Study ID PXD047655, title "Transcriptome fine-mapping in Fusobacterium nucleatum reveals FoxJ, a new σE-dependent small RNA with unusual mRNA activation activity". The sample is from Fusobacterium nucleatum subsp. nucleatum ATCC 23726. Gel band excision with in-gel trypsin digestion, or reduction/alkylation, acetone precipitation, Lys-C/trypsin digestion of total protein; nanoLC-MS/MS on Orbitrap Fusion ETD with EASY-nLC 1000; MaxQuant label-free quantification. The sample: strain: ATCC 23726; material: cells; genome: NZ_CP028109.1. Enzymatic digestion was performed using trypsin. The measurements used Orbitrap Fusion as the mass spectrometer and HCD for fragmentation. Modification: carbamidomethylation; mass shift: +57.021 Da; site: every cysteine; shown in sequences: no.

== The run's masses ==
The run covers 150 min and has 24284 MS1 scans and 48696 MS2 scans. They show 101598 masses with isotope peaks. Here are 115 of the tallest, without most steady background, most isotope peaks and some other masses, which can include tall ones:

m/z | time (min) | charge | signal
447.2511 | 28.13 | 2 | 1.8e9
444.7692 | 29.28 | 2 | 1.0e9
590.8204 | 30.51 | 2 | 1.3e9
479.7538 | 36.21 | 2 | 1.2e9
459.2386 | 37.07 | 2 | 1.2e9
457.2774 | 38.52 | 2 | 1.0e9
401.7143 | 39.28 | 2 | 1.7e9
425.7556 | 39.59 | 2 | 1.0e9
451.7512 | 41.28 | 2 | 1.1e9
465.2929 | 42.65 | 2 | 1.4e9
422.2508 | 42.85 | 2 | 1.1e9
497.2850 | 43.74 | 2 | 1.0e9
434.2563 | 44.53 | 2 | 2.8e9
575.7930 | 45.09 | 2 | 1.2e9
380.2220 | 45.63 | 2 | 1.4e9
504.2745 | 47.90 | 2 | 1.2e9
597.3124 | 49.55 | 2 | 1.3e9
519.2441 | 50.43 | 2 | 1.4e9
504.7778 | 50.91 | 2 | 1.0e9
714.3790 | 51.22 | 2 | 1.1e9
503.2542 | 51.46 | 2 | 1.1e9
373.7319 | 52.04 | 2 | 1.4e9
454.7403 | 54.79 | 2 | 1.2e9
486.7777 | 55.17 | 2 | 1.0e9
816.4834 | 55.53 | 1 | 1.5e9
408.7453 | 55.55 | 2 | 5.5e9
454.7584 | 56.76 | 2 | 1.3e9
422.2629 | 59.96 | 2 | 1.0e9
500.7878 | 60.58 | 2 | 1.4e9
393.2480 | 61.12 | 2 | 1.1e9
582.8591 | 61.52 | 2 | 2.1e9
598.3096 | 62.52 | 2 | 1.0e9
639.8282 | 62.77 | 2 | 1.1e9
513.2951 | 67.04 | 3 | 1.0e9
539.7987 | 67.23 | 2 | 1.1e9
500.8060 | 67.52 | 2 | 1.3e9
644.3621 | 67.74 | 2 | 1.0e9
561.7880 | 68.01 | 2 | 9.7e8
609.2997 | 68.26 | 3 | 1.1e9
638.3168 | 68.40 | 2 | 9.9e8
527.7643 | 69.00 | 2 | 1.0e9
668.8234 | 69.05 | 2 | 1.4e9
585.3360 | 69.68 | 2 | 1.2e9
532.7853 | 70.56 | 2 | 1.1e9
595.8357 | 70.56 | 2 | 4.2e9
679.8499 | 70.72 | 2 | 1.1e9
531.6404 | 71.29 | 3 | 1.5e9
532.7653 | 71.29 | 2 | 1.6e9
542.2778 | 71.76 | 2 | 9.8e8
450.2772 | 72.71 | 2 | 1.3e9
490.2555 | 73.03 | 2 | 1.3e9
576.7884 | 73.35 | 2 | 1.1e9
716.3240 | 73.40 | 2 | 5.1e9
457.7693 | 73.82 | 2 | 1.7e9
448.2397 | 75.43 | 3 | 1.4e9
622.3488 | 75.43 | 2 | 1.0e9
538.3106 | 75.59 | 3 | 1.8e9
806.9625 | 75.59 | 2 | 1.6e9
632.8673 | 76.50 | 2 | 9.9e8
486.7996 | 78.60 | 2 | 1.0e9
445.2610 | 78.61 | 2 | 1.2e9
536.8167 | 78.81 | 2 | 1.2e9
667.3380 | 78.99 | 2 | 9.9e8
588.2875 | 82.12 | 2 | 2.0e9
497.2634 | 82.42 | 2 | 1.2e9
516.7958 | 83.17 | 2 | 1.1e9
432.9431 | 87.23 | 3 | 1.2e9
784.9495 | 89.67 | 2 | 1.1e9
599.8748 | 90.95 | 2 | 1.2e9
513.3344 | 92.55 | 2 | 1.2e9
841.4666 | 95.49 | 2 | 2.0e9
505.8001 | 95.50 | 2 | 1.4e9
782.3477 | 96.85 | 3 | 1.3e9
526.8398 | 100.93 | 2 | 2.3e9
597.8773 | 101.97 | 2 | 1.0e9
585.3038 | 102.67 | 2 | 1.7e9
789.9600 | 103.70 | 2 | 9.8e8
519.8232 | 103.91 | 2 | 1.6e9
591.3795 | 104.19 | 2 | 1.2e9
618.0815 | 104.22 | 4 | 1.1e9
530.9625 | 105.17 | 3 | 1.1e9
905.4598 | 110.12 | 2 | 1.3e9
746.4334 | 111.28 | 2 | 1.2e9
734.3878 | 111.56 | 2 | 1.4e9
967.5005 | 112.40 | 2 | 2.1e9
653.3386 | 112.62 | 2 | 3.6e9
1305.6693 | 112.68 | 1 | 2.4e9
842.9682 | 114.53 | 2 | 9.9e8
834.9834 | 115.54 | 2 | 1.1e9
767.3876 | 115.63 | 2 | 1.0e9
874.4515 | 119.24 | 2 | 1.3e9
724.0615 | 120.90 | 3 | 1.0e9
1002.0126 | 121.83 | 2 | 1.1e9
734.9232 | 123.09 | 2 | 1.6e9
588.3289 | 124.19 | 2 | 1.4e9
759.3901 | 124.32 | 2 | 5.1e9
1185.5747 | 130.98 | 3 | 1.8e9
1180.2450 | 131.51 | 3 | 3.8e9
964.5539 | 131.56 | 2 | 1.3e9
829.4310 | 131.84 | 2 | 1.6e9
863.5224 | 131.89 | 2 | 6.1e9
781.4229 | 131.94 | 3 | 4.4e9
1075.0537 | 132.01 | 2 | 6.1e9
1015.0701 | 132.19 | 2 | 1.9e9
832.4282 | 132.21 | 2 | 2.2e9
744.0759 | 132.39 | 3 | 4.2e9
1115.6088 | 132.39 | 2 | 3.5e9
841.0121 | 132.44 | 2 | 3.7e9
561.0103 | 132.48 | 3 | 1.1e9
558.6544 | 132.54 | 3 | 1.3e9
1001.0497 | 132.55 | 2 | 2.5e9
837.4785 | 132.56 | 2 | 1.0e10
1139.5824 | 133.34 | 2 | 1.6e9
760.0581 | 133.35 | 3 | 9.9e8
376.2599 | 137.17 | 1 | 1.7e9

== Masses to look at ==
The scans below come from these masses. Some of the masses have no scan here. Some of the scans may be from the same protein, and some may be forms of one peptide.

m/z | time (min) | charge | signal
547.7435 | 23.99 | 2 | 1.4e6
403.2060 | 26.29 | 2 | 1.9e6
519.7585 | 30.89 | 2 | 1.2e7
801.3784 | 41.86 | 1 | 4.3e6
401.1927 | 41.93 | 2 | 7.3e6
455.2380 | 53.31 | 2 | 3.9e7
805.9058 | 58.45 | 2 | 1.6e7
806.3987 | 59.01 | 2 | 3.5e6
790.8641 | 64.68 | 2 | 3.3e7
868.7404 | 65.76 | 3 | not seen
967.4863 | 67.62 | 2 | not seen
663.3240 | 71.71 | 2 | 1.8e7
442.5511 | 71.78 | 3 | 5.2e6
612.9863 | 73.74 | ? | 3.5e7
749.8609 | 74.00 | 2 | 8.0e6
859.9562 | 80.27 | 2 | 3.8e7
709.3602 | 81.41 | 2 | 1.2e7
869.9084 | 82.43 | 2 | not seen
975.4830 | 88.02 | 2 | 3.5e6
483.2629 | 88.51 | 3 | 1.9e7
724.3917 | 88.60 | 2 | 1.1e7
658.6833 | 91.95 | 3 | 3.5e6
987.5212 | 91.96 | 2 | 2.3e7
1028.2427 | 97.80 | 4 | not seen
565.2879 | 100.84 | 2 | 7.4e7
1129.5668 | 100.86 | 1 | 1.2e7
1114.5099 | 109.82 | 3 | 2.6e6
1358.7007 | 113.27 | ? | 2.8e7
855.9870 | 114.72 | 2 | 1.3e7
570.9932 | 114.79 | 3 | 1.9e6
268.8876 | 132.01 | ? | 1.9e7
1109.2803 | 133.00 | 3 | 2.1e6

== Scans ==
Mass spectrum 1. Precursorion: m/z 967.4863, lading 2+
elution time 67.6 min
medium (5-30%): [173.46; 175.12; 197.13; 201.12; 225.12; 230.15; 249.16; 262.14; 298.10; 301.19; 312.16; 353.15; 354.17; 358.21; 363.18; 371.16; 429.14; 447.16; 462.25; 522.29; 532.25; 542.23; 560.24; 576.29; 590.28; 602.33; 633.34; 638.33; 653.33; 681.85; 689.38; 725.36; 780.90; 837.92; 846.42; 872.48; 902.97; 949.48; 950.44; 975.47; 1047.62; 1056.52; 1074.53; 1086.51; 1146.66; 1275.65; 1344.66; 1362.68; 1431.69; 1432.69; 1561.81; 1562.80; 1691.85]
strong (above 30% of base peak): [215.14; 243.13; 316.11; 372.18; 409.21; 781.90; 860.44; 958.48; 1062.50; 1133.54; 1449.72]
Match: EIEISSK[Methyl]ASDGNLNVGMR (confidence 90%)
Peak identities: {"y1": 175.12, "int IS": 201.12, "a2": 215.14, "b2-H2O": 225.12, "int SK[Methyl]": 230.15, "b2": 243.13, "int SK[Methyl]A": 301.19, "b3-H2O": 354.17, "y3": 363.18, "b3": 372.18, "y4": 462.25, "y5": 576.29, "y12^2": 638.33, "y13^2": 681.85, "y6": 689.38, "y14^2": 725.36, "y15^2": 781.90, "y16^2": 846.42, "y8": 860.44, "b8": 872.48, "y17^2": 902.97, "precursor-H2O^2": 958.48, "y9": 975.47, "b10-H2O": 1056.52, "y10": 1062.50, "b10": 1074.53, "y11": 1133.54, "y12": 1275.65, "y13-H2O": 1344.66, "y13": 1362.68, "y14-NH3": 1432.69, "y14": 1449.72, "y15": 1562.80, "y16": 1691.85}

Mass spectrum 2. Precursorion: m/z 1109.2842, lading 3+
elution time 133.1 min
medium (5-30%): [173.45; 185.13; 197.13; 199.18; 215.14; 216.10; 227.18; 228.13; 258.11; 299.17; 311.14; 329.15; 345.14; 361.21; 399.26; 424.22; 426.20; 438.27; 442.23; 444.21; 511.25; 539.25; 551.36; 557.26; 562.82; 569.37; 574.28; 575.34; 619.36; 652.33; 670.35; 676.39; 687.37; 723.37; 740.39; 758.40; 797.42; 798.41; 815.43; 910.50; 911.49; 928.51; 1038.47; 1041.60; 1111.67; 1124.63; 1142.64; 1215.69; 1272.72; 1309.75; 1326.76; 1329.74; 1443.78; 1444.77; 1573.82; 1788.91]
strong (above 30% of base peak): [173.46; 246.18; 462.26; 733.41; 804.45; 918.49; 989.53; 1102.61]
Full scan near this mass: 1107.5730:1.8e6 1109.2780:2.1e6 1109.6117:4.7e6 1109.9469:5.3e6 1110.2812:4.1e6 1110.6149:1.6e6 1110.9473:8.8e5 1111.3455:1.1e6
Match: SGTTLNLAGILTLALVSQENGGILANAGTITDVK (confidence 99%)
Peak identities: {"int LA": 185.13, "int TL-H2O": 197.13, "int IL-CO": 199.18, "int TL": 215.14, "int SQ": 216.10, "int IL": 227.18, "int LN": 228.13, "y2": 246.18, "int QE": 258.11, "int NLA": 299.17, "b4-H2O": 329.15, "int SQE": 345.14, "y3": 361.21, "int LTLA": 399.26, "b5-H2O": 442.23, "int VSQE": 444.21, "y4": 462.26, "b6-NH3": 557.26, "b6": 574.28, "y5": 575.34, "b7-NH3": 670.35, "y6": 676.39, "b7": 687.37, "y7": 733.41, "b8-H2O": 740.39, "b8": 758.40, "b9-H2O": 797.42, "b9-NH3": 798.41, "y8": 804.45, "b9": 815.43, "b10-H2O": 910.50, "y9": 918.49, "b10": 928.51, "y10": 989.53, "b11": 1041.60, "y11": 1102.61, "b12-H2O": 1124.63, "b12": 1142.64, "y12": 1215.69, "y13": 1272.72, "b14-NH3": 1309.75, "b14": 1326.76, "y14": 1329.74, "y15": 1443.78, "y15 M+1": 1444.77}

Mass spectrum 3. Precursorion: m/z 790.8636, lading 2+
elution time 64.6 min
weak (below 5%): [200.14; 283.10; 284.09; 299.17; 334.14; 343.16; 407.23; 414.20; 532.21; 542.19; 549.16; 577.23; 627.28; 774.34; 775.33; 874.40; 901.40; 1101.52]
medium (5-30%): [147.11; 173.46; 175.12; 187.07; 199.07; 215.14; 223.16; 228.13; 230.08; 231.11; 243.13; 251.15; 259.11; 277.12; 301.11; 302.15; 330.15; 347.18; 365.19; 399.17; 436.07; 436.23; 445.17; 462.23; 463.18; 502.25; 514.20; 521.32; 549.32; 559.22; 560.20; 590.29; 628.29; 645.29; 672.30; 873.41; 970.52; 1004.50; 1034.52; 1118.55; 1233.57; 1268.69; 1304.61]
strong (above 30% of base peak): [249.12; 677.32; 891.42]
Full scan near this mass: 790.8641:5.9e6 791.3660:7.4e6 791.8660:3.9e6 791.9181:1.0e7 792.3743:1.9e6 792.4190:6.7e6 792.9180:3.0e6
Match: EFADNIVDSQGTER (confidence 99%)
Peak identities: {"y1": 175.12, "int AD": 187.07, "int NI-CO": 200.14, "int NI": 228.13, "int DN": 230.08, "a2": 249.12, "b2-H2O": 259.11, "b2": 277.12, "int ADN": 301.11, "b3-H2O": 330.15, "int FAD": 334.14, "int DNI": 343.16, "int ADNI": 414.20, "b4-H2O": 445.17, "y4": 462.23, "b4": 463.18, "b5-H2O": 559.22, "b5-NH3": 560.20, "b5": 577.23, "y5": 590.29, "b6-H2O": 672.30, "y6": 677.32, "y7-H2O": 774.34, "y7-NH3": 775.33, "y8-H2O": 873.41, "y8-NH3": 874.40, "y8": 891.42, "y9": 1004.50, "y10-NH3": 1101.52, "y10": 1118.55, "y11": 1233.57, "y12": 1304.61}

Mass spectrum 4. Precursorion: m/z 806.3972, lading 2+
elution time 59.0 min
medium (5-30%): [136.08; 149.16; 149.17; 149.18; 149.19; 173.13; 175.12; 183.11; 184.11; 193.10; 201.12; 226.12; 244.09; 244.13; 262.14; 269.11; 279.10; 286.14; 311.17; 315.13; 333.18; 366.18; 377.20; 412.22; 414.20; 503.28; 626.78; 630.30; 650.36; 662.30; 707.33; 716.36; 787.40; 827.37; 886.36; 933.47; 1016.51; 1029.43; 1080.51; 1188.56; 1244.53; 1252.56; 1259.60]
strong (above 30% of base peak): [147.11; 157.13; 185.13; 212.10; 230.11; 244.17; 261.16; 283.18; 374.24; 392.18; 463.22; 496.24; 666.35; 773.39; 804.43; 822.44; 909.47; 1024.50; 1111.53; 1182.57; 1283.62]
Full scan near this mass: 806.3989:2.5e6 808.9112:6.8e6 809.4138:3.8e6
Match: AGTVTASN[Deamidated]SGVGLYADK (confidence 99%)
Peak identities: {"Y immonium": 136.08, "y1": 147.11, "b3-H2O": 212.10, "b3": 230.11, "y2-H2O": 244.13, "y2": 262.14, "b4-H2O": 311.17, "y3": 333.18, "b5-H2O": 412.22, "int LYAD": 463.22, "y4": 496.24, "y6": 666.35, "y8-H2O": 804.43, "y8": 822.44, "y9": 909.47, "y10": 1024.50, "y11": 1111.53, "y12": 1182.57, "y13": 1283.62}

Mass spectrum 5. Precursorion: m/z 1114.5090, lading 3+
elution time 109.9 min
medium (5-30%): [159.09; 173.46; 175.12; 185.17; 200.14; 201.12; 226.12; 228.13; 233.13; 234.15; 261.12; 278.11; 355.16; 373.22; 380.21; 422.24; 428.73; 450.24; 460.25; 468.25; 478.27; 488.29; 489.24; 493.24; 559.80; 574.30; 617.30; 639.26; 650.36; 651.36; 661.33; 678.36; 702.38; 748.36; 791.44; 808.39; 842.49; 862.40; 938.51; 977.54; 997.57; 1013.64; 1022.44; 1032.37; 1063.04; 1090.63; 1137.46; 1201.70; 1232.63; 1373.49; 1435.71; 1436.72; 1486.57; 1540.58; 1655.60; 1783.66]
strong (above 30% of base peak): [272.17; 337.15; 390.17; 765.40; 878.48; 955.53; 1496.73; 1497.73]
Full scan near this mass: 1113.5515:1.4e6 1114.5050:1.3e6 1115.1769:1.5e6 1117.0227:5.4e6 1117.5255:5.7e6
Match: EPQLPPPPVYNLVLGADCNEDCNSSNSTPR selected as M+1 (confidence 75%) or EPQLPPPPVYN[Deamidated]LVLGADCNEDCNSSNSTPR (confidence 25%)
Peak identities for the first candidate: {"y1": 175.12, "y2": 272.17, "b3-H2O": 337.15, "b3": 355.16, "y3": 373.22, "b4-H2O": 450.24, "y4": 460.25, "b4": 468.25, "int PPPPV": 488.29, "y5": 574.30, "int PPPPVY": 651.36, "y6": 661.33, "y7": 748.36, "y8": 862.40, "b9-NH3": 938.51, "b9": 955.53, "y9": 1022.44, "y10": 1137.46, "b11": 1232.63, "y13": 1540.58, "y14": 1655.60, "y16": 1783.66}

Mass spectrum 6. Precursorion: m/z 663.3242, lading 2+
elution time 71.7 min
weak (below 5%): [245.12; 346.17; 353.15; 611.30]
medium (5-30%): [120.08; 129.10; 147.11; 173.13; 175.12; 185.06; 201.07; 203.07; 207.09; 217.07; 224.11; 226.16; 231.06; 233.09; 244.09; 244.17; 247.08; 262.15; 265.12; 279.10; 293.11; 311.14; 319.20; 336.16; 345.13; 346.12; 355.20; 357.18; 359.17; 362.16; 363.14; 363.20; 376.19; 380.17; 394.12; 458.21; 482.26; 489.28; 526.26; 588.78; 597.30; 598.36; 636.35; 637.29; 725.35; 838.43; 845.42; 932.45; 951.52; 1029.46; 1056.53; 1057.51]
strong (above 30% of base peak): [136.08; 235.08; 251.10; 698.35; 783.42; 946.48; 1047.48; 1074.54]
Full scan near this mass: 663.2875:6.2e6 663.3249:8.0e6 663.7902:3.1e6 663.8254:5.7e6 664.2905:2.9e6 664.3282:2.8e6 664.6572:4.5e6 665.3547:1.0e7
Match: NHQYFFIGGSR (confidence 99%)
Peak identities: {"F immonium": 120.08, "Y immonium": 136.08, "y1": 175.12, "a2": 224.11, "b2-NH3": 235.08, "y2-NH3": 245.12, "y2": 262.15, "int YF": 311.14, "y4-NH3": 359.17, "b3-H2O": 362.16, "b3-NH3": 363.14, "y4": 376.19, "b3": 380.17, "int YFF": 458.21, "y5": 489.28, "y10-H2O^2": 597.30, "y6": 636.35, "y7": 783.42, "b7-H2O": 932.45, "y8": 946.48, "b9-NH3": 1047.48, "y9-H2O": 1056.53, "y9-NH3": 1057.51, "y9": 1074.54}
Probably mixed in: DYDSFTAYTSR (2+), giving b2 279.10, y3 363.20, b3 394.12, y4 526.26, y6 698.35, y7 845.42

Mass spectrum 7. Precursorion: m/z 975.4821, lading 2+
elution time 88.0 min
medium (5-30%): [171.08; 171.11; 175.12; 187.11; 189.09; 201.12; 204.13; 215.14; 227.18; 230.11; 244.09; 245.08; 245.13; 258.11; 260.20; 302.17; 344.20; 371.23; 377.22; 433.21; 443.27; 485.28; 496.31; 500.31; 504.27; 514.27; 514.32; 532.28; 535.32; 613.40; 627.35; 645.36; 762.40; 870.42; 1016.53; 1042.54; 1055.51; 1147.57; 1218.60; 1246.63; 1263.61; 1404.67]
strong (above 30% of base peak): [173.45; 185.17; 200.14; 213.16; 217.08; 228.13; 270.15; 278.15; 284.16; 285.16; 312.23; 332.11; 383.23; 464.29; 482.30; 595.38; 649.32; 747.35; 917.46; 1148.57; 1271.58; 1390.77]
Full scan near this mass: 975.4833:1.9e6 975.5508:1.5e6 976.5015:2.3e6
Match: NIGMLSAN[Deamidated]EASVINETTGK (confidence 65%)
Peak identities: {"y2-NH3": 187.11, "a2": 200.14, "y2": 204.13, "b2": 228.13, "b3": 285.16, "y6": 649.32, "y7": 762.40, "y11": 1148.57, "y12": 1263.61}

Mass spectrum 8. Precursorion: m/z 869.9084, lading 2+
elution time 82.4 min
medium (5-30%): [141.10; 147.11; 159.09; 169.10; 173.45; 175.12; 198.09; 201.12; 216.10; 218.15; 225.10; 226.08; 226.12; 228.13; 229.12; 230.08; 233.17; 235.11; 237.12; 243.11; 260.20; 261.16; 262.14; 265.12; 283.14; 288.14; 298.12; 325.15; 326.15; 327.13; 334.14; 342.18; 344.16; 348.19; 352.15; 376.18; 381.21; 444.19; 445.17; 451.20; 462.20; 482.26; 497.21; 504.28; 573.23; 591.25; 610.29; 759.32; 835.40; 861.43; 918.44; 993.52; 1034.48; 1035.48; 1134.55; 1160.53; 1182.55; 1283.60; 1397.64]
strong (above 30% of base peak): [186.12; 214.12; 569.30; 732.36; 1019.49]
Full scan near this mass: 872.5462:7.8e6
Match: NVQNTYTWYSTYAK (confidence 99%)
Peak identities: {"y1": 147.11, "W immonium": 159.09, "a2": 186.12, "int NT-H2O": 198.09, "y2-NH3": 201.12, "b2": 214.12, "int NT": 216.10, "y2": 218.15, "int VQ": 228.13, "int YA": 235.11, "int TY-CO": 237.12, "int QN": 243.11, "int TY": 265.12, "int TW": 288.14, "b3-NH3": 325.15, "int QNT-H2O": 326.15, "int YST-H2O": 334.14, "b3": 342.18, "int QNT": 344.16, "int YST": 352.15, "y3": 381.21, "int YTW": 451.20, "y4": 482.26, "y5": 569.30, "y6": 732.36, "y7": 918.44, "y8": 1019.49, "y9": 1182.55, "y10": 1283.60, "y11": 1397.64}

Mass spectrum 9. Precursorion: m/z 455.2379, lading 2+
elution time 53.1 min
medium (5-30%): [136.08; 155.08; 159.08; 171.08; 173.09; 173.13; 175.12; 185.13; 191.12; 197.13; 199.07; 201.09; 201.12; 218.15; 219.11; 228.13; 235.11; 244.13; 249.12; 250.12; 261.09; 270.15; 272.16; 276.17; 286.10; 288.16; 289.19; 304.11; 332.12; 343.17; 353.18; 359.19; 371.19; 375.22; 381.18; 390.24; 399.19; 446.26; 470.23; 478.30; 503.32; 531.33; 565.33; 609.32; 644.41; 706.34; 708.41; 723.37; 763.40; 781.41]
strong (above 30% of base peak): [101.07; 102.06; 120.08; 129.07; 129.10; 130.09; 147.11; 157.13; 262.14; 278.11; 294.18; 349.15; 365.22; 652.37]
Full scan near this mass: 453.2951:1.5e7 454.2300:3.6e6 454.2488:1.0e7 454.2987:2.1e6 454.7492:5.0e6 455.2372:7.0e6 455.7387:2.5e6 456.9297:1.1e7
Match: GAESSLAFK (confidence 99%)
Peak identities: {"a2": 101.07, "E immonium": 102.06, "F immonium": 120.08, "b2": 129.07, "y1-H2O": 129.10, "y1-NH3": 130.09, "y1": 147.11, "int SSL-H2O": 270.15, "int SLA": 272.16, "y2-H2O": 276.17, "int ESS-H2O": 286.10, "int SSL": 288.16, "y2": 294.18, "int ESS": 304.11, "int SSLA": 359.19, "y3": 365.22, "y4": 478.30, "y5": 565.33, "y6": 652.37, "y7-H2O": 763.40, "y7": 781.41}
Probably mixed in: ALNYAIDK (2+), giving b2 185.13, y2 262.14, y3 375.22, y4 446.26, y5 609.32, y6 723.37

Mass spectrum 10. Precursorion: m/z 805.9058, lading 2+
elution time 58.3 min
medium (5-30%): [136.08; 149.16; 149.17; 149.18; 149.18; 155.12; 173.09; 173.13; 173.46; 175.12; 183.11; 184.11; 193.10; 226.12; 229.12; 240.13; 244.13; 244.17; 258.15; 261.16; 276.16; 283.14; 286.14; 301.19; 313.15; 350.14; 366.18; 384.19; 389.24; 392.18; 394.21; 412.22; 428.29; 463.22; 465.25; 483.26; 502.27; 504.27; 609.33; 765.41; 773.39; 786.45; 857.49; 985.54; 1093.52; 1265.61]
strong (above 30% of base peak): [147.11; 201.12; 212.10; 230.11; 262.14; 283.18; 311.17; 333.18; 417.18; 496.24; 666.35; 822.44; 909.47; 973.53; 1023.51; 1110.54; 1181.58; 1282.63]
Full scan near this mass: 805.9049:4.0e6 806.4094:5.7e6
Against scan 4, this peptide measures about 0.98 Da lighter. Shared peaks include that scan's b3, y1, y2, y3, y4, y6, y8 and y9. Moved by the same mass: that scan's y10 to 1023.51, y11 to 1110.54, y12 to 1181.58, y13 to 1282.63.
Match: AGTVTASNSGVGLYADK (confidence 99%)
Peak identities: {"Y immonium": 136.08, "y1": 147.11, "int TA": 173.09, "int TV-CO": 173.13, "int TV-H2O": 183.11, "int TV": 201.12, "b3-H2O": 212.10, "b3": 230.11, "int GTV-H2O": 240.13, "y2-H2O": 244.13, "int GTV": 258.15, "y2": 262.14, "b4-H2O": 311.17, "y3": 333.18, "int YAD": 350.14, "b5-H2O": 412.22, "int LYAD": 463.22, "b6-H2O": 483.26, "y4": 496.24, "y5": 609.33, "y6": 666.35, "y7": 765.41, "y8": 822.44, "y9": 909.47, "y10": 1023.51, "y11-NH3": 1093.52, "y11": 1110.54, "y12": 1181.58, "y13-NH3": 1265.61, "y13": 1282.63}

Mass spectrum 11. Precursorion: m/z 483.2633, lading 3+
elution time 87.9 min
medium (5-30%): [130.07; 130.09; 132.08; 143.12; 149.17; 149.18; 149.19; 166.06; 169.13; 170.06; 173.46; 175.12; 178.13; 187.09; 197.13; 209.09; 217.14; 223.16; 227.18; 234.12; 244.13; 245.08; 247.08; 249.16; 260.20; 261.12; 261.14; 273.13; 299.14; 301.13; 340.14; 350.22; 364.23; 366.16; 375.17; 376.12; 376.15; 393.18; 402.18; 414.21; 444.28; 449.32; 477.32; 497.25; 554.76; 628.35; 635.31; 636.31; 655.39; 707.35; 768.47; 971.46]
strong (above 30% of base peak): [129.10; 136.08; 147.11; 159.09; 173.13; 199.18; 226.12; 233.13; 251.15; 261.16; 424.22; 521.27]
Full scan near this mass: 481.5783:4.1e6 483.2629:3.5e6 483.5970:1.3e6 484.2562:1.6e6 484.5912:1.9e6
Match: LLLHYTWPYNK (confidence 99%)
Peak identities: {"y1-H2O": 129.10, "y1-NH3": 130.09, "Y immonium": 136.08, "y1": 147.11, "W immonium": 159.09, "a2": 199.18, "int LH-CO": 223.16, "b2": 227.18, "int PY-CO": 233.13, "y2-NH3": 244.13, "int LH": 251.15, "int PY": 261.12, "y4^2": 261.14, "y2": 261.16, "int HY-CO": 273.13, "int HY": 301.13, "int LLH": 364.23, "int PYN": 375.17, "int HYT": 402.18, "int LHY": 414.21, "y3": 424.22, "a4": 449.32, "b4": 477.32, "y4": 521.27, "y8^2": 554.76, "y5": 707.35, "y7": 971.46}

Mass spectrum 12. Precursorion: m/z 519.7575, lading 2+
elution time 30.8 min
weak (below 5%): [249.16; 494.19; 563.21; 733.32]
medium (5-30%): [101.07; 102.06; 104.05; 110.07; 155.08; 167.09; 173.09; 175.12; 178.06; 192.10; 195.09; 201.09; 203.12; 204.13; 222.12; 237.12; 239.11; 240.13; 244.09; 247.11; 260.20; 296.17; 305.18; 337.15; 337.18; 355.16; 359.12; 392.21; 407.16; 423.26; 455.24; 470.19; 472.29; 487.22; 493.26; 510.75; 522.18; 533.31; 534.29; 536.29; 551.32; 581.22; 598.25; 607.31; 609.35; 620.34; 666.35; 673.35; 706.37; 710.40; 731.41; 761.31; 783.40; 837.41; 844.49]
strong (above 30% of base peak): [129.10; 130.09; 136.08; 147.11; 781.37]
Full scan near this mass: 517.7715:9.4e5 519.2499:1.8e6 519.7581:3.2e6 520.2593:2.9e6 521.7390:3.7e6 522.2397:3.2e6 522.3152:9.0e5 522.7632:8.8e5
Match: EKDDQYIK (confidence 99%)
Peak identities: {"Q immonium": 101.07, "a1": 102.06, "y1-H2O": 129.10, "y1-NH3": 130.09, "Y immonium": 136.08, "y1": 147.11, "b2-H2O": 240.13, "y2": 260.20, "b3-H2O": 355.16, "int DDQ": 359.12, "int DQY": 407.16, "y3": 423.26, "y7^2": 455.24, "b4-H2O": 470.19, "int KDDQ": 487.22, "precursor-H2O^2": 510.75, "int DDQY": 522.18, "y4-H2O": 533.31, "y4-NH3": 534.29, "y4": 551.32, "b5-H2O": 598.25, "y5": 666.35, "b6-H2O": 761.31, "y6": 781.37}
Probably mixed in: AEMVNTSTGK (2+), giving b2 201.09, y2 204.13, y3 305.18, y4 392.21, y5 493.26, y6 607.31, y7 706.37, b7 733.32, y8 837.41

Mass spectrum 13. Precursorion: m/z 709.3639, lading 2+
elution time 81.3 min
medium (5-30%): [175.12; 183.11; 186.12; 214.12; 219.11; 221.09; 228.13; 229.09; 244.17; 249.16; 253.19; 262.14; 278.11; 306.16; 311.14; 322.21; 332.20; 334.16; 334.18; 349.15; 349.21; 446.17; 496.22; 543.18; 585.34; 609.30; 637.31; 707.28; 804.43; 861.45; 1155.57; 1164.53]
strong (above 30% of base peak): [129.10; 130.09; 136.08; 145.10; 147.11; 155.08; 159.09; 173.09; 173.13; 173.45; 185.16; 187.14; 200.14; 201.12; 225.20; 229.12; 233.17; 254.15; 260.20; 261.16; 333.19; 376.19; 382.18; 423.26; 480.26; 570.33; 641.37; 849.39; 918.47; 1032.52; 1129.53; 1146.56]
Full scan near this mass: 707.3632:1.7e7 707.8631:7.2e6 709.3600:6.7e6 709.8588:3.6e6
Match: ATVNNGGYAFYLK (confidence 90%)
Peak identities: {"y1-H2O": 129.10, "y1-NH3": 130.09, "Y immonium": 136.08, "a2": 145.10, "y1": 147.11, "b2-H2O": 155.08, "b2": 173.09, "int NGG": 229.09, "a3": 244.17, "b3-H2O": 254.15, "y2": 260.20, "int GGY": 278.11, "int GGYA": 349.15, "int YAF": 382.18, "y3": 423.26, "y4": 570.33, "y5": 641.37, "y6": 804.43, "y7": 861.45, "y8": 918.47, "y9": 1032.52, "y10-NH3": 1129.53, "y10": 1146.56}

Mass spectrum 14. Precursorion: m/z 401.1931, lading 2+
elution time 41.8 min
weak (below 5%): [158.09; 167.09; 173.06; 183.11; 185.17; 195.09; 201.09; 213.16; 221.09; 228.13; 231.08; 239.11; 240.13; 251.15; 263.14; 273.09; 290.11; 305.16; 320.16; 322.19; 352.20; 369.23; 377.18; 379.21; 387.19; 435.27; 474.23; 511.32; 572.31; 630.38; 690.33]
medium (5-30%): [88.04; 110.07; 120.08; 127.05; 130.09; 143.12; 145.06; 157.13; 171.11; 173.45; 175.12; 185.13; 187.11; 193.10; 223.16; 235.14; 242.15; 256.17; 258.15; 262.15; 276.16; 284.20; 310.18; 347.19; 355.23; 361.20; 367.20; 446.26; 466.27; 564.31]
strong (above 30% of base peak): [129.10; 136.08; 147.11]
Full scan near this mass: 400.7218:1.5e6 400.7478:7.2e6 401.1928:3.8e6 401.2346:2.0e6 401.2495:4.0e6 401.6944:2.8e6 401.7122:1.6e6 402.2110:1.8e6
Match: DGYVGYK (confidence 98%)
Peak identities: {"a1": 88.04, "y1-H2O": 129.10, "y1-NH3": 130.09, "Y immonium": 136.08, "a2": 145.06, "y1": 147.11, "b2": 173.06, "y2": 310.18, "int GYV": 320.16, "y3": 367.20, "y4": 466.27}
Probably mixed in: VAALVAEK (2+), giving b2 171.11, b3 242.15, y2 276.16, y3 347.19, b4 355.23, y4 446.26, y6 630.38

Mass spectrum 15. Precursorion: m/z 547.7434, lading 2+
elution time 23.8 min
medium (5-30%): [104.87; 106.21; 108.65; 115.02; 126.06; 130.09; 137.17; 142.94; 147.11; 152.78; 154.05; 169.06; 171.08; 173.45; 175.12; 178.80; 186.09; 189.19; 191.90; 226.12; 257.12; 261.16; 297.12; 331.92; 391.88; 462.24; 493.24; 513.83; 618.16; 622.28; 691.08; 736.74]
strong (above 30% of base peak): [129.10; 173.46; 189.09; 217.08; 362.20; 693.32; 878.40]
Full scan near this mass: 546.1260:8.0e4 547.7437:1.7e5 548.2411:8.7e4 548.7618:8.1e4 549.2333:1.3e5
Match: SEGQAEMTNK (confidence 99%)
Peak identities: {"y1-H2O": 129.10, "y1-NH3": 130.09, "y1": 147.11, "int GQ": 186.09, "a2": 189.09, "b2": 217.08, "int GQA": 257.12, "y2": 261.16, "y3": 362.20, "y4": 493.24, "y5": 622.28, "y6": 693.32, "y8": 878.40}

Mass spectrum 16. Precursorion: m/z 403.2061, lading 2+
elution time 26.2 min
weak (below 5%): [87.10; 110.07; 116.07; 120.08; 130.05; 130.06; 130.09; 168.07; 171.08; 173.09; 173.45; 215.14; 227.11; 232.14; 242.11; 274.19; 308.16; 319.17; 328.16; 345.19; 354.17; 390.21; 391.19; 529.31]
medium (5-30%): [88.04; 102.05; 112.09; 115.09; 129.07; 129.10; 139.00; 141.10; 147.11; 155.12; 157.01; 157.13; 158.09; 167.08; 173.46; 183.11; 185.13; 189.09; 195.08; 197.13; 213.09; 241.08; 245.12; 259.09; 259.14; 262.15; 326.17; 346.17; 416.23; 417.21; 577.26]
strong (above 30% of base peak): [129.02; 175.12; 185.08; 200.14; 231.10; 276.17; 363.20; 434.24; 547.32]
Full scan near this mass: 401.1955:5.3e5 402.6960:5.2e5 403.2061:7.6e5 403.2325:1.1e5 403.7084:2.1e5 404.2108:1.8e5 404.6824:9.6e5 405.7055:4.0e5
Match: EEIATSR (confidence 99%)
Peak identities: {"a1": 102.05, "R-NH3 immonium": 112.09, "int IA-CO": 157.13, "y1-NH3": 158.09, "int TS-H2O": 171.08, "int AT": 173.09, "y1": 175.12, "int IA": 185.13, "int TS": 189.09, "a2": 231.10, "b2-H2O": 241.08, "y2-NH3": 245.12, "b2": 259.09, "y2": 262.15, "y3-H2O": 345.19, "y3-NH3": 346.17, "b3-H2O": 354.17, "y3": 363.20, "y4-H2O": 416.23, "y4-NH3": 417.21, "y4": 434.24, "y5-H2O": 529.31, "y5": 547.32}

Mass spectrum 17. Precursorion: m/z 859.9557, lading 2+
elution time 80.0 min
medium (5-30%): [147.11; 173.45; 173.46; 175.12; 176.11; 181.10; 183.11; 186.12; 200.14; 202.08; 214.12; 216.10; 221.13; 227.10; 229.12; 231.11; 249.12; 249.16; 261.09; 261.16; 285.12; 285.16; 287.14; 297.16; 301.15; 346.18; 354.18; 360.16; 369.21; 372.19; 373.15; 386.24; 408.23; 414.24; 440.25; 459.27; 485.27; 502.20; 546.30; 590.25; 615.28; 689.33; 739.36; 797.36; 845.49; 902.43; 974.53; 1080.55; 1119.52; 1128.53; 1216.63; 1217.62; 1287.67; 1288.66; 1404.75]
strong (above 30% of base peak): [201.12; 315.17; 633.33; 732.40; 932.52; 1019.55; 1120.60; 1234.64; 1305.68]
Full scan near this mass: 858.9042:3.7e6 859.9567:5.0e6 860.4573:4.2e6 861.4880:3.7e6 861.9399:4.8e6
Match: LSNVANTSSIVSSLGNR (confidence 99%)
Peak identities: {"y1": 175.12, "b2-H2O": 183.11, "int NV-CO": 186.12, "b2": 201.12, "int SN": 202.08, "int NV": 214.12, "int NT": 216.10, "int NVA": 285.16, "int ANT": 287.14, "b3-H2O": 297.16, "int SNV": 301.15, "b3": 315.17, "y3": 346.18, "int SNVA": 372.19, "a4": 386.24, "b4": 414.24, "y4": 459.27, "b5": 485.27, "y5": 546.30, "y6": 633.33, "y7": 732.40, "y8": 845.49, "y9": 932.52, "y10": 1019.55, "y11": 1120.60, "y12-H2O": 1216.63, "y12-NH3": 1217.62, "y12": 1234.64, "y13-H2O": 1287.67, "y13-NH3": 1288.66, "y13": 1305.68, "y14": 1404.75}

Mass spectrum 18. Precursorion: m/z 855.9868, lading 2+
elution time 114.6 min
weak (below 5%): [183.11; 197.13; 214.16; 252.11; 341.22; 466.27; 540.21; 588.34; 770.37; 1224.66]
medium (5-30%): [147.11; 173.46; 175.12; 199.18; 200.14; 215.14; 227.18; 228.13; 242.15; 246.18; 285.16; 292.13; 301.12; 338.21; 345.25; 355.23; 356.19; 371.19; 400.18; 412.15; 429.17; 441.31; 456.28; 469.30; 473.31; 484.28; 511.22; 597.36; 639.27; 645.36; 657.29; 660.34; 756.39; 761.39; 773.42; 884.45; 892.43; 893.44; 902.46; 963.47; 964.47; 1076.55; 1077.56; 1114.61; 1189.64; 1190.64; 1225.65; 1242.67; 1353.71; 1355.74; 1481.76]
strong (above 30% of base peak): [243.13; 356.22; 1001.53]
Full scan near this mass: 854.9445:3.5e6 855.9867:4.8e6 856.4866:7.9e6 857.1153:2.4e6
Match: LELIQLVEQGDQVVK (confidence 99%)
Peak identities: {"y1": 147.11, "int LI-CO": 199.18, "int IQ-CO": 214.16, "a2": 215.14, "int LI": 227.18, "int IQ": 242.15, "b2": 243.13, "y2": 246.18, "int QGD": 301.12, "b3-H2O": 338.21, "int QLV": 341.22, "y3": 345.25, "int LIQ": 355.23, "b3": 356.22, "int GDQV": 400.18, "int QGDQ": 429.17, "a4": 441.31, "y4-NH3": 456.28, "b4": 469.30, "y4": 473.31, "int ELIQ": 484.28, "y5": 588.34, "b5": 597.36, "y6": 645.36, "y7-NH3": 756.39, "y7": 773.42, "y8-H2O": 884.45, "y8": 902.46, "y9": 1001.53, "y10": 1114.61, "y11-H2O": 1224.66, "y11-NH3": 1225.65, "y11": 1242.67}
Probably mixed in: NIGAYIIAMTGNINSR (2+), giving y1 175.12, b2 228.13, b3 285.16, b4 356.19, y6 660.34, y7 761.39, y8 892.43, y9 963.47, y10 1076.55, y11 1189.64

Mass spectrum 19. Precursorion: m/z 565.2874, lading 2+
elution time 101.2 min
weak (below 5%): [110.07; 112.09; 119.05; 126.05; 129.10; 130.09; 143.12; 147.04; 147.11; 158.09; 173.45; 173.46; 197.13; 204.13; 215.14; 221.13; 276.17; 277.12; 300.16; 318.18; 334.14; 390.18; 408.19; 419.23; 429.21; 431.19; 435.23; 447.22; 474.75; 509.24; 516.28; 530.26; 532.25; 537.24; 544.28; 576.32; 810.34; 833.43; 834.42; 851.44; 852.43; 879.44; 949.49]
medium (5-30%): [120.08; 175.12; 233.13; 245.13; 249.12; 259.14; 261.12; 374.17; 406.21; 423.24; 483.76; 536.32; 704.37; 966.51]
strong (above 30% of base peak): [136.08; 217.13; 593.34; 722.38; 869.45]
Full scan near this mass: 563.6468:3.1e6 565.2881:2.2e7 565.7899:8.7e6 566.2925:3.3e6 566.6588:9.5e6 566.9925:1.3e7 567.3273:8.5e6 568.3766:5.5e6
Match: YPFEGIFTR (confidence 99%)
Peak identities: {"R-NH3 immonium": 112.09, "F immonium": 120.08, "Y immonium": 136.08, "y1-NH3": 158.09, "y1": 175.12, "int PF-CO": 217.13, "int FT-CO": 221.13, "a2": 233.13, "int PF": 245.13, "int FT": 249.12, "y2-NH3": 259.14, "b2": 261.12, "y2": 276.17, "int FE": 277.12, "int EGI": 300.16, "int GIF": 318.18, "int FEG": 334.14, "int PFE": 374.17, "b3-H2O": 390.18, "y3-NH3": 406.21, "b3": 408.19, "int GIFT": 419.23, "y3": 423.24, "int PFEG": 431.19, "y7^2": 435.23, "int FEGI": 447.22, "y8-H2O^2": 474.75, "y8^2": 483.76, "a4": 509.24, "y4": 536.32, "b4": 537.24, "int PFEGI": 544.28, "y5-NH3": 576.32, "y5": 593.34, "y6-H2O": 704.37, "y6": 722.38, "y7-H2O": 851.44, "y7-NH3": 852.43, "y7": 869.45, "y8-NH3": 949.49, "y8": 966.51}

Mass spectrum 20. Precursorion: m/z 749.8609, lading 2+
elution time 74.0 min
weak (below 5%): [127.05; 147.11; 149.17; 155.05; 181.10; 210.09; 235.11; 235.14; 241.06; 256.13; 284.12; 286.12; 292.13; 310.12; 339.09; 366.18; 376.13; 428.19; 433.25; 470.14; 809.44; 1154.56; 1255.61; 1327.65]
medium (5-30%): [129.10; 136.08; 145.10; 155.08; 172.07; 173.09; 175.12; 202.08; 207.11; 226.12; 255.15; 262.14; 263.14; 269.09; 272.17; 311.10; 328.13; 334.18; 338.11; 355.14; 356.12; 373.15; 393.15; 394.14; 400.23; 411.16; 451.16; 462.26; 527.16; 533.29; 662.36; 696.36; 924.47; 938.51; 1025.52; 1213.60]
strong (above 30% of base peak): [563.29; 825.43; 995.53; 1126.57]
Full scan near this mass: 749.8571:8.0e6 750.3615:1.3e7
Match: GNNSMGIYVYQPR (confidence 99%)
Peak identities: {"Y immonium": 136.08, "b2-NH3": 155.05, "b2": 172.07, "y1": 175.12, "int NS": 202.08, "int QP": 226.12, "int YV-CO": 235.14, "y2-NH3": 255.15, "int YV": 263.14, "b3-NH3": 269.09, "y2": 272.17, "b3": 286.12, "int YQ": 292.13, "int GIY": 334.18, "b4-H2O": 355.14, "b4-NH3": 356.12, "b4": 373.15, "y3": 400.23, "int GIYV": 433.25, "y4": 563.29, "y5": 662.36, "y6": 825.43, "y7": 938.51, "y8": 995.53, "y9": 1126.57, "y10": 1213.60, "y11": 1327.65}

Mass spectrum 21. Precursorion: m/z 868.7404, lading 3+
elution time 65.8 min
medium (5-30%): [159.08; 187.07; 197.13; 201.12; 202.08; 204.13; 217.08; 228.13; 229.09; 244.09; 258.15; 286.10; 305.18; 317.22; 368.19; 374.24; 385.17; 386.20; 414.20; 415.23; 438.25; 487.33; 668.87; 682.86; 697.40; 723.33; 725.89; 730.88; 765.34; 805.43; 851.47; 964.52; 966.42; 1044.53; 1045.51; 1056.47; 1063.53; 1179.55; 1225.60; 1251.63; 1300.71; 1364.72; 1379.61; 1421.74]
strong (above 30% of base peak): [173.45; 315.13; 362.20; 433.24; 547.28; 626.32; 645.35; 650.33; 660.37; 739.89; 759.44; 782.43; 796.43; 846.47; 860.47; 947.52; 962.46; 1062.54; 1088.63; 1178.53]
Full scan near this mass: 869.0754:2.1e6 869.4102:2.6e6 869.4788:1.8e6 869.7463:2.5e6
Match: ADQVQDK[Methyl]YTDSNYDTSVINAGTGK (confidence 75%) or ADQVQD[Methyl]KYTDSNYDTSVINAGTGK (confidence 10%)
Peak identities for the first candidate: {"a2": 159.08, "b2": 187.07, "int SN": 202.08, "y2": 204.13, "int TD": 217.08, "int QV": 228.13, "int DQ": 244.09, "int DK[Methyl]": 258.15, "y3": 305.18, "b3": 315.13, "y4": 362.20, "a4": 386.20, "b4": 414.20, "y5-H2O": 415.23, "y5": 433.24, "y6": 547.28, "y7": 660.37, "y8": 759.44, "y9": 846.47, "y10": 947.52, "b8": 962.46, "y11-H2O": 1044.53, "y11": 1062.54, "b10": 1178.53, "y12": 1225.60, "b12": 1379.61}

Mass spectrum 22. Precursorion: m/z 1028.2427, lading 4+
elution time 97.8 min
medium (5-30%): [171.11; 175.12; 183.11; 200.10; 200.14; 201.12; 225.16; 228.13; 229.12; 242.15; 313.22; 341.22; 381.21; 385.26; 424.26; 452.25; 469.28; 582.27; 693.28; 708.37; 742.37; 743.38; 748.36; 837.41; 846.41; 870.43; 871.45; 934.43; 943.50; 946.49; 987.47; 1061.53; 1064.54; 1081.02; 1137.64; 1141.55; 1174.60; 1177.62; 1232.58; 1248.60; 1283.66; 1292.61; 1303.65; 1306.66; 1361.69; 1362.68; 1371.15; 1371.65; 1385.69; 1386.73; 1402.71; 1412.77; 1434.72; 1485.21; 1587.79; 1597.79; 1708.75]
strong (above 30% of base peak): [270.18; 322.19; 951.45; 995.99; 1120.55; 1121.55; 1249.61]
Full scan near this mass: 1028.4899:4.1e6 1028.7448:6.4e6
Match: VGLAQVEENSDGGISAGHVEPNSHQYQELINEGTIDFR (confidence 90%)
Peak identities: {"y1": 175.12, "int GGI": 228.13, "int GLA": 242.15, "b3": 270.18, "a4": 313.22, "y2": 322.19, "b4": 341.22, "b5-NH3": 452.25, "b5": 469.28, "y6": 708.37, "y7": 837.41, "y8-NH3": 934.43, "y8": 951.45, "y9": 1064.54, "b22^2": 1081.02, "y10": 1177.62, "y11": 1306.66, "y24^2": 1371.15, "y24^2 M+1": 1371.65, "y12": 1434.72, "y13": 1597.79}

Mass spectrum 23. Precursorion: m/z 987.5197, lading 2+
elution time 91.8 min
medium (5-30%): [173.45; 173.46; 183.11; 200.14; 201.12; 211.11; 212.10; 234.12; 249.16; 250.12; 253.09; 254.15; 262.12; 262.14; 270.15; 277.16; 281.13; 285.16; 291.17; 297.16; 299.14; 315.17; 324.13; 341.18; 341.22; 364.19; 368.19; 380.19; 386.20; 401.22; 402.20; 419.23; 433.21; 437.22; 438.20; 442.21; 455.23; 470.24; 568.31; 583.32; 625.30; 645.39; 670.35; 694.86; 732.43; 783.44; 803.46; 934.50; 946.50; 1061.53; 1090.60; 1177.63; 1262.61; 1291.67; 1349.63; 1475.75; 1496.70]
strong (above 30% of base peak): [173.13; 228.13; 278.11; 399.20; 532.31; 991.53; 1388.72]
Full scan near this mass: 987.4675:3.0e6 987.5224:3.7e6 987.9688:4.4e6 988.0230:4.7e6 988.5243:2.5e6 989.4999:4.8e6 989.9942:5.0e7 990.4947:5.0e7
Match: INIGTSPNSVGMASIIQGSK (confidence 99%)
Peak identities: {"a2": 200.14, "b2-NH3": 211.11, "int PN": 212.10, "b2": 228.13, "int SPN-H2O": 281.13, "int NIG": 285.16, "y3": 291.17, "int SPN": 299.14, "b3": 341.22, "int NIGT": 386.20, "y4-H2O": 401.22, "y4-NH3": 402.20, "y4": 419.23, "int PNSVG": 455.23, "y5": 532.31, "b6-H2O": 568.31, "y6": 645.39, "y14^2": 694.86, "y7": 732.43, "y8": 803.46, "y9": 934.50, "y10": 991.53, "y11": 1090.60, "y12": 1177.63, "y13": 1291.67, "y14": 1388.72, "y15": 1475.75}
Probably mixed in: SLYNFSSNDYLSLAHDK (2+), giving b2 201.12, y2 262.14, b3 364.19, y3 399.20, y4 470.24, y5 583.32, b5 625.30, y6 670.35, y7 783.44, y8 946.50, y9 1061.53, y11 1262.61, y12 1349.63, y13 1496.70

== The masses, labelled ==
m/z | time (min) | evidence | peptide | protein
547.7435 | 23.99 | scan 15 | SEGQAEMTNK | Autotransporter beta-domain protein (D5RD74)
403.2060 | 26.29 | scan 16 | EEIATSR | Autotransporter beta-domain protein (D5RD74)
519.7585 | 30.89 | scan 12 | EKDDQYIK | Autotransporter beta-domain protein (D5RD74)
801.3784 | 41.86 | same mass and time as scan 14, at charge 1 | DGYVGYK | Autotransporter beta-domain protein (D5RD74)
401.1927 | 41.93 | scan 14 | DGYVGYK | Autotransporter beta-domain protein (D5RD74)
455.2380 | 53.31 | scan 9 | GAESSLAFK | Autotransporter beta-domain protein (D5RD74)
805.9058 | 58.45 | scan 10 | AGTVTASNSGVGLYADK | Autotransporter beta-domain protein (D5RD74)
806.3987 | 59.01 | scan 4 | AGTVTASN[Deamidated]SGVGLYADK | Autotransporter beta-domain protein (D5RD74)
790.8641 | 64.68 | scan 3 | EFADNIVDSQGTER | Autotransporter beta-domain protein (D5RD74)
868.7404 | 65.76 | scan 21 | ADQVQDK[Methyl]YTDSNYDTSVINAGTGK (site uncertain) | Autotransporter beta-domain protein (D5RD74)
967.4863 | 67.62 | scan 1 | EIEISSK[Methyl]ASDGNLNVGMR | Autotransporter beta-domain protein (D5RD74)
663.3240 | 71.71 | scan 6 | NHQYFFIGGSR | Autotransporter beta-domain protein (D5RD74)
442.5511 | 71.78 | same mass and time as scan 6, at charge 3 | NHQYFFIGGSR | Autotransporter beta-domain protein (D5RD74)
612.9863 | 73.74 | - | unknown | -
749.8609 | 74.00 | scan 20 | GNNSMGIYVYQPR | Autotransporter beta-domain protein (D5RD74)
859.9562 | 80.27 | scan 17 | LSNVANTSSIVSSLGNR | Autotransporter beta-domain protein (D5RD74)
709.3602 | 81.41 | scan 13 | ATVNNGGYAFYLK | Autotransporter beta-domain protein (D5RD74)
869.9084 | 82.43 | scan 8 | NVQNTYTWYSTYAK | Autotransporter beta-domain protein (D5RD74)
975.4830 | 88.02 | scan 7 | NIGMLSAN[Deamidated]EASVINETTGK (uncertain) | Autotransporter beta-domain protein (D5RD74), if the peptide is right
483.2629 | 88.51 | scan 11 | LLLHYTWPYNK | Autotransporter beta-domain protein (D5RD74)
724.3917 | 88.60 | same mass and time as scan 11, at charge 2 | LLLHYTWPYNK | Autotransporter beta-domain protein (D5RD74)
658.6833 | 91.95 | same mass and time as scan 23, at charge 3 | INIGTSPNSVGMASIIQGSK | Autotransporter beta-domain protein (D5RD74)
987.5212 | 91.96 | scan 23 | INIGTSPNSVGMASIIQGSK | Autotransporter beta-domain protein (D5RD74)
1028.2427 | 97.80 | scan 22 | VGLAQVEENSDGGISAGHVEPNSHQYQELINEGTIDFR | Autotransporter beta-domain protein (D5RD74)
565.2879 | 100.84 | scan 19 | YPFEGIFTR | Autotransporter beta-domain protein (D5RD74)
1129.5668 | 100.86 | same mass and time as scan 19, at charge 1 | YPFEGIFTR | Autotransporter beta-domain protein (D5RD74)
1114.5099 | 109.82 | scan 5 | EPQLPPPPVYNLVLGADCNEDCNSSNSTPR selected as M+1 (uncertain) | Autotransporter beta-domain protein (D5RD74)
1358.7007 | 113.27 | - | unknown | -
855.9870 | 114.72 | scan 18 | LELIQLVEQGDQVVK | Autotransporter beta-domain protein (D5RD74)
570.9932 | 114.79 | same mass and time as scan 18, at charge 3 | LELIQLVEQGDQVVK | Autotransporter beta-domain protein (D5RD74)
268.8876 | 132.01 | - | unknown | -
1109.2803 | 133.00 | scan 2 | SGTTLNLAGILTLALVSQENGGILANAGTITDVK | Autotransporter beta-domain protein (D5RD74)

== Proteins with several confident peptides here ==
- Scans 1, 2, 3, 4, 5, 6, 8, 9, 10, 11, 12, 13, 14, 15, 16, 17, 18, 19, 20, 21, 22 and 23: 21 peptides of Autotransporter beta-domain protein (HMPREF0397_1159, D5RD74). These scans cover residues 12-18, 48-62, 93-101, 214-243, 264-283, 310-334, 352-393, 414-485, 510-519, 592-633, 690-709, 769-785, 832-844 and 897-913 of its 2336 residues. Scan 7 may belong here too.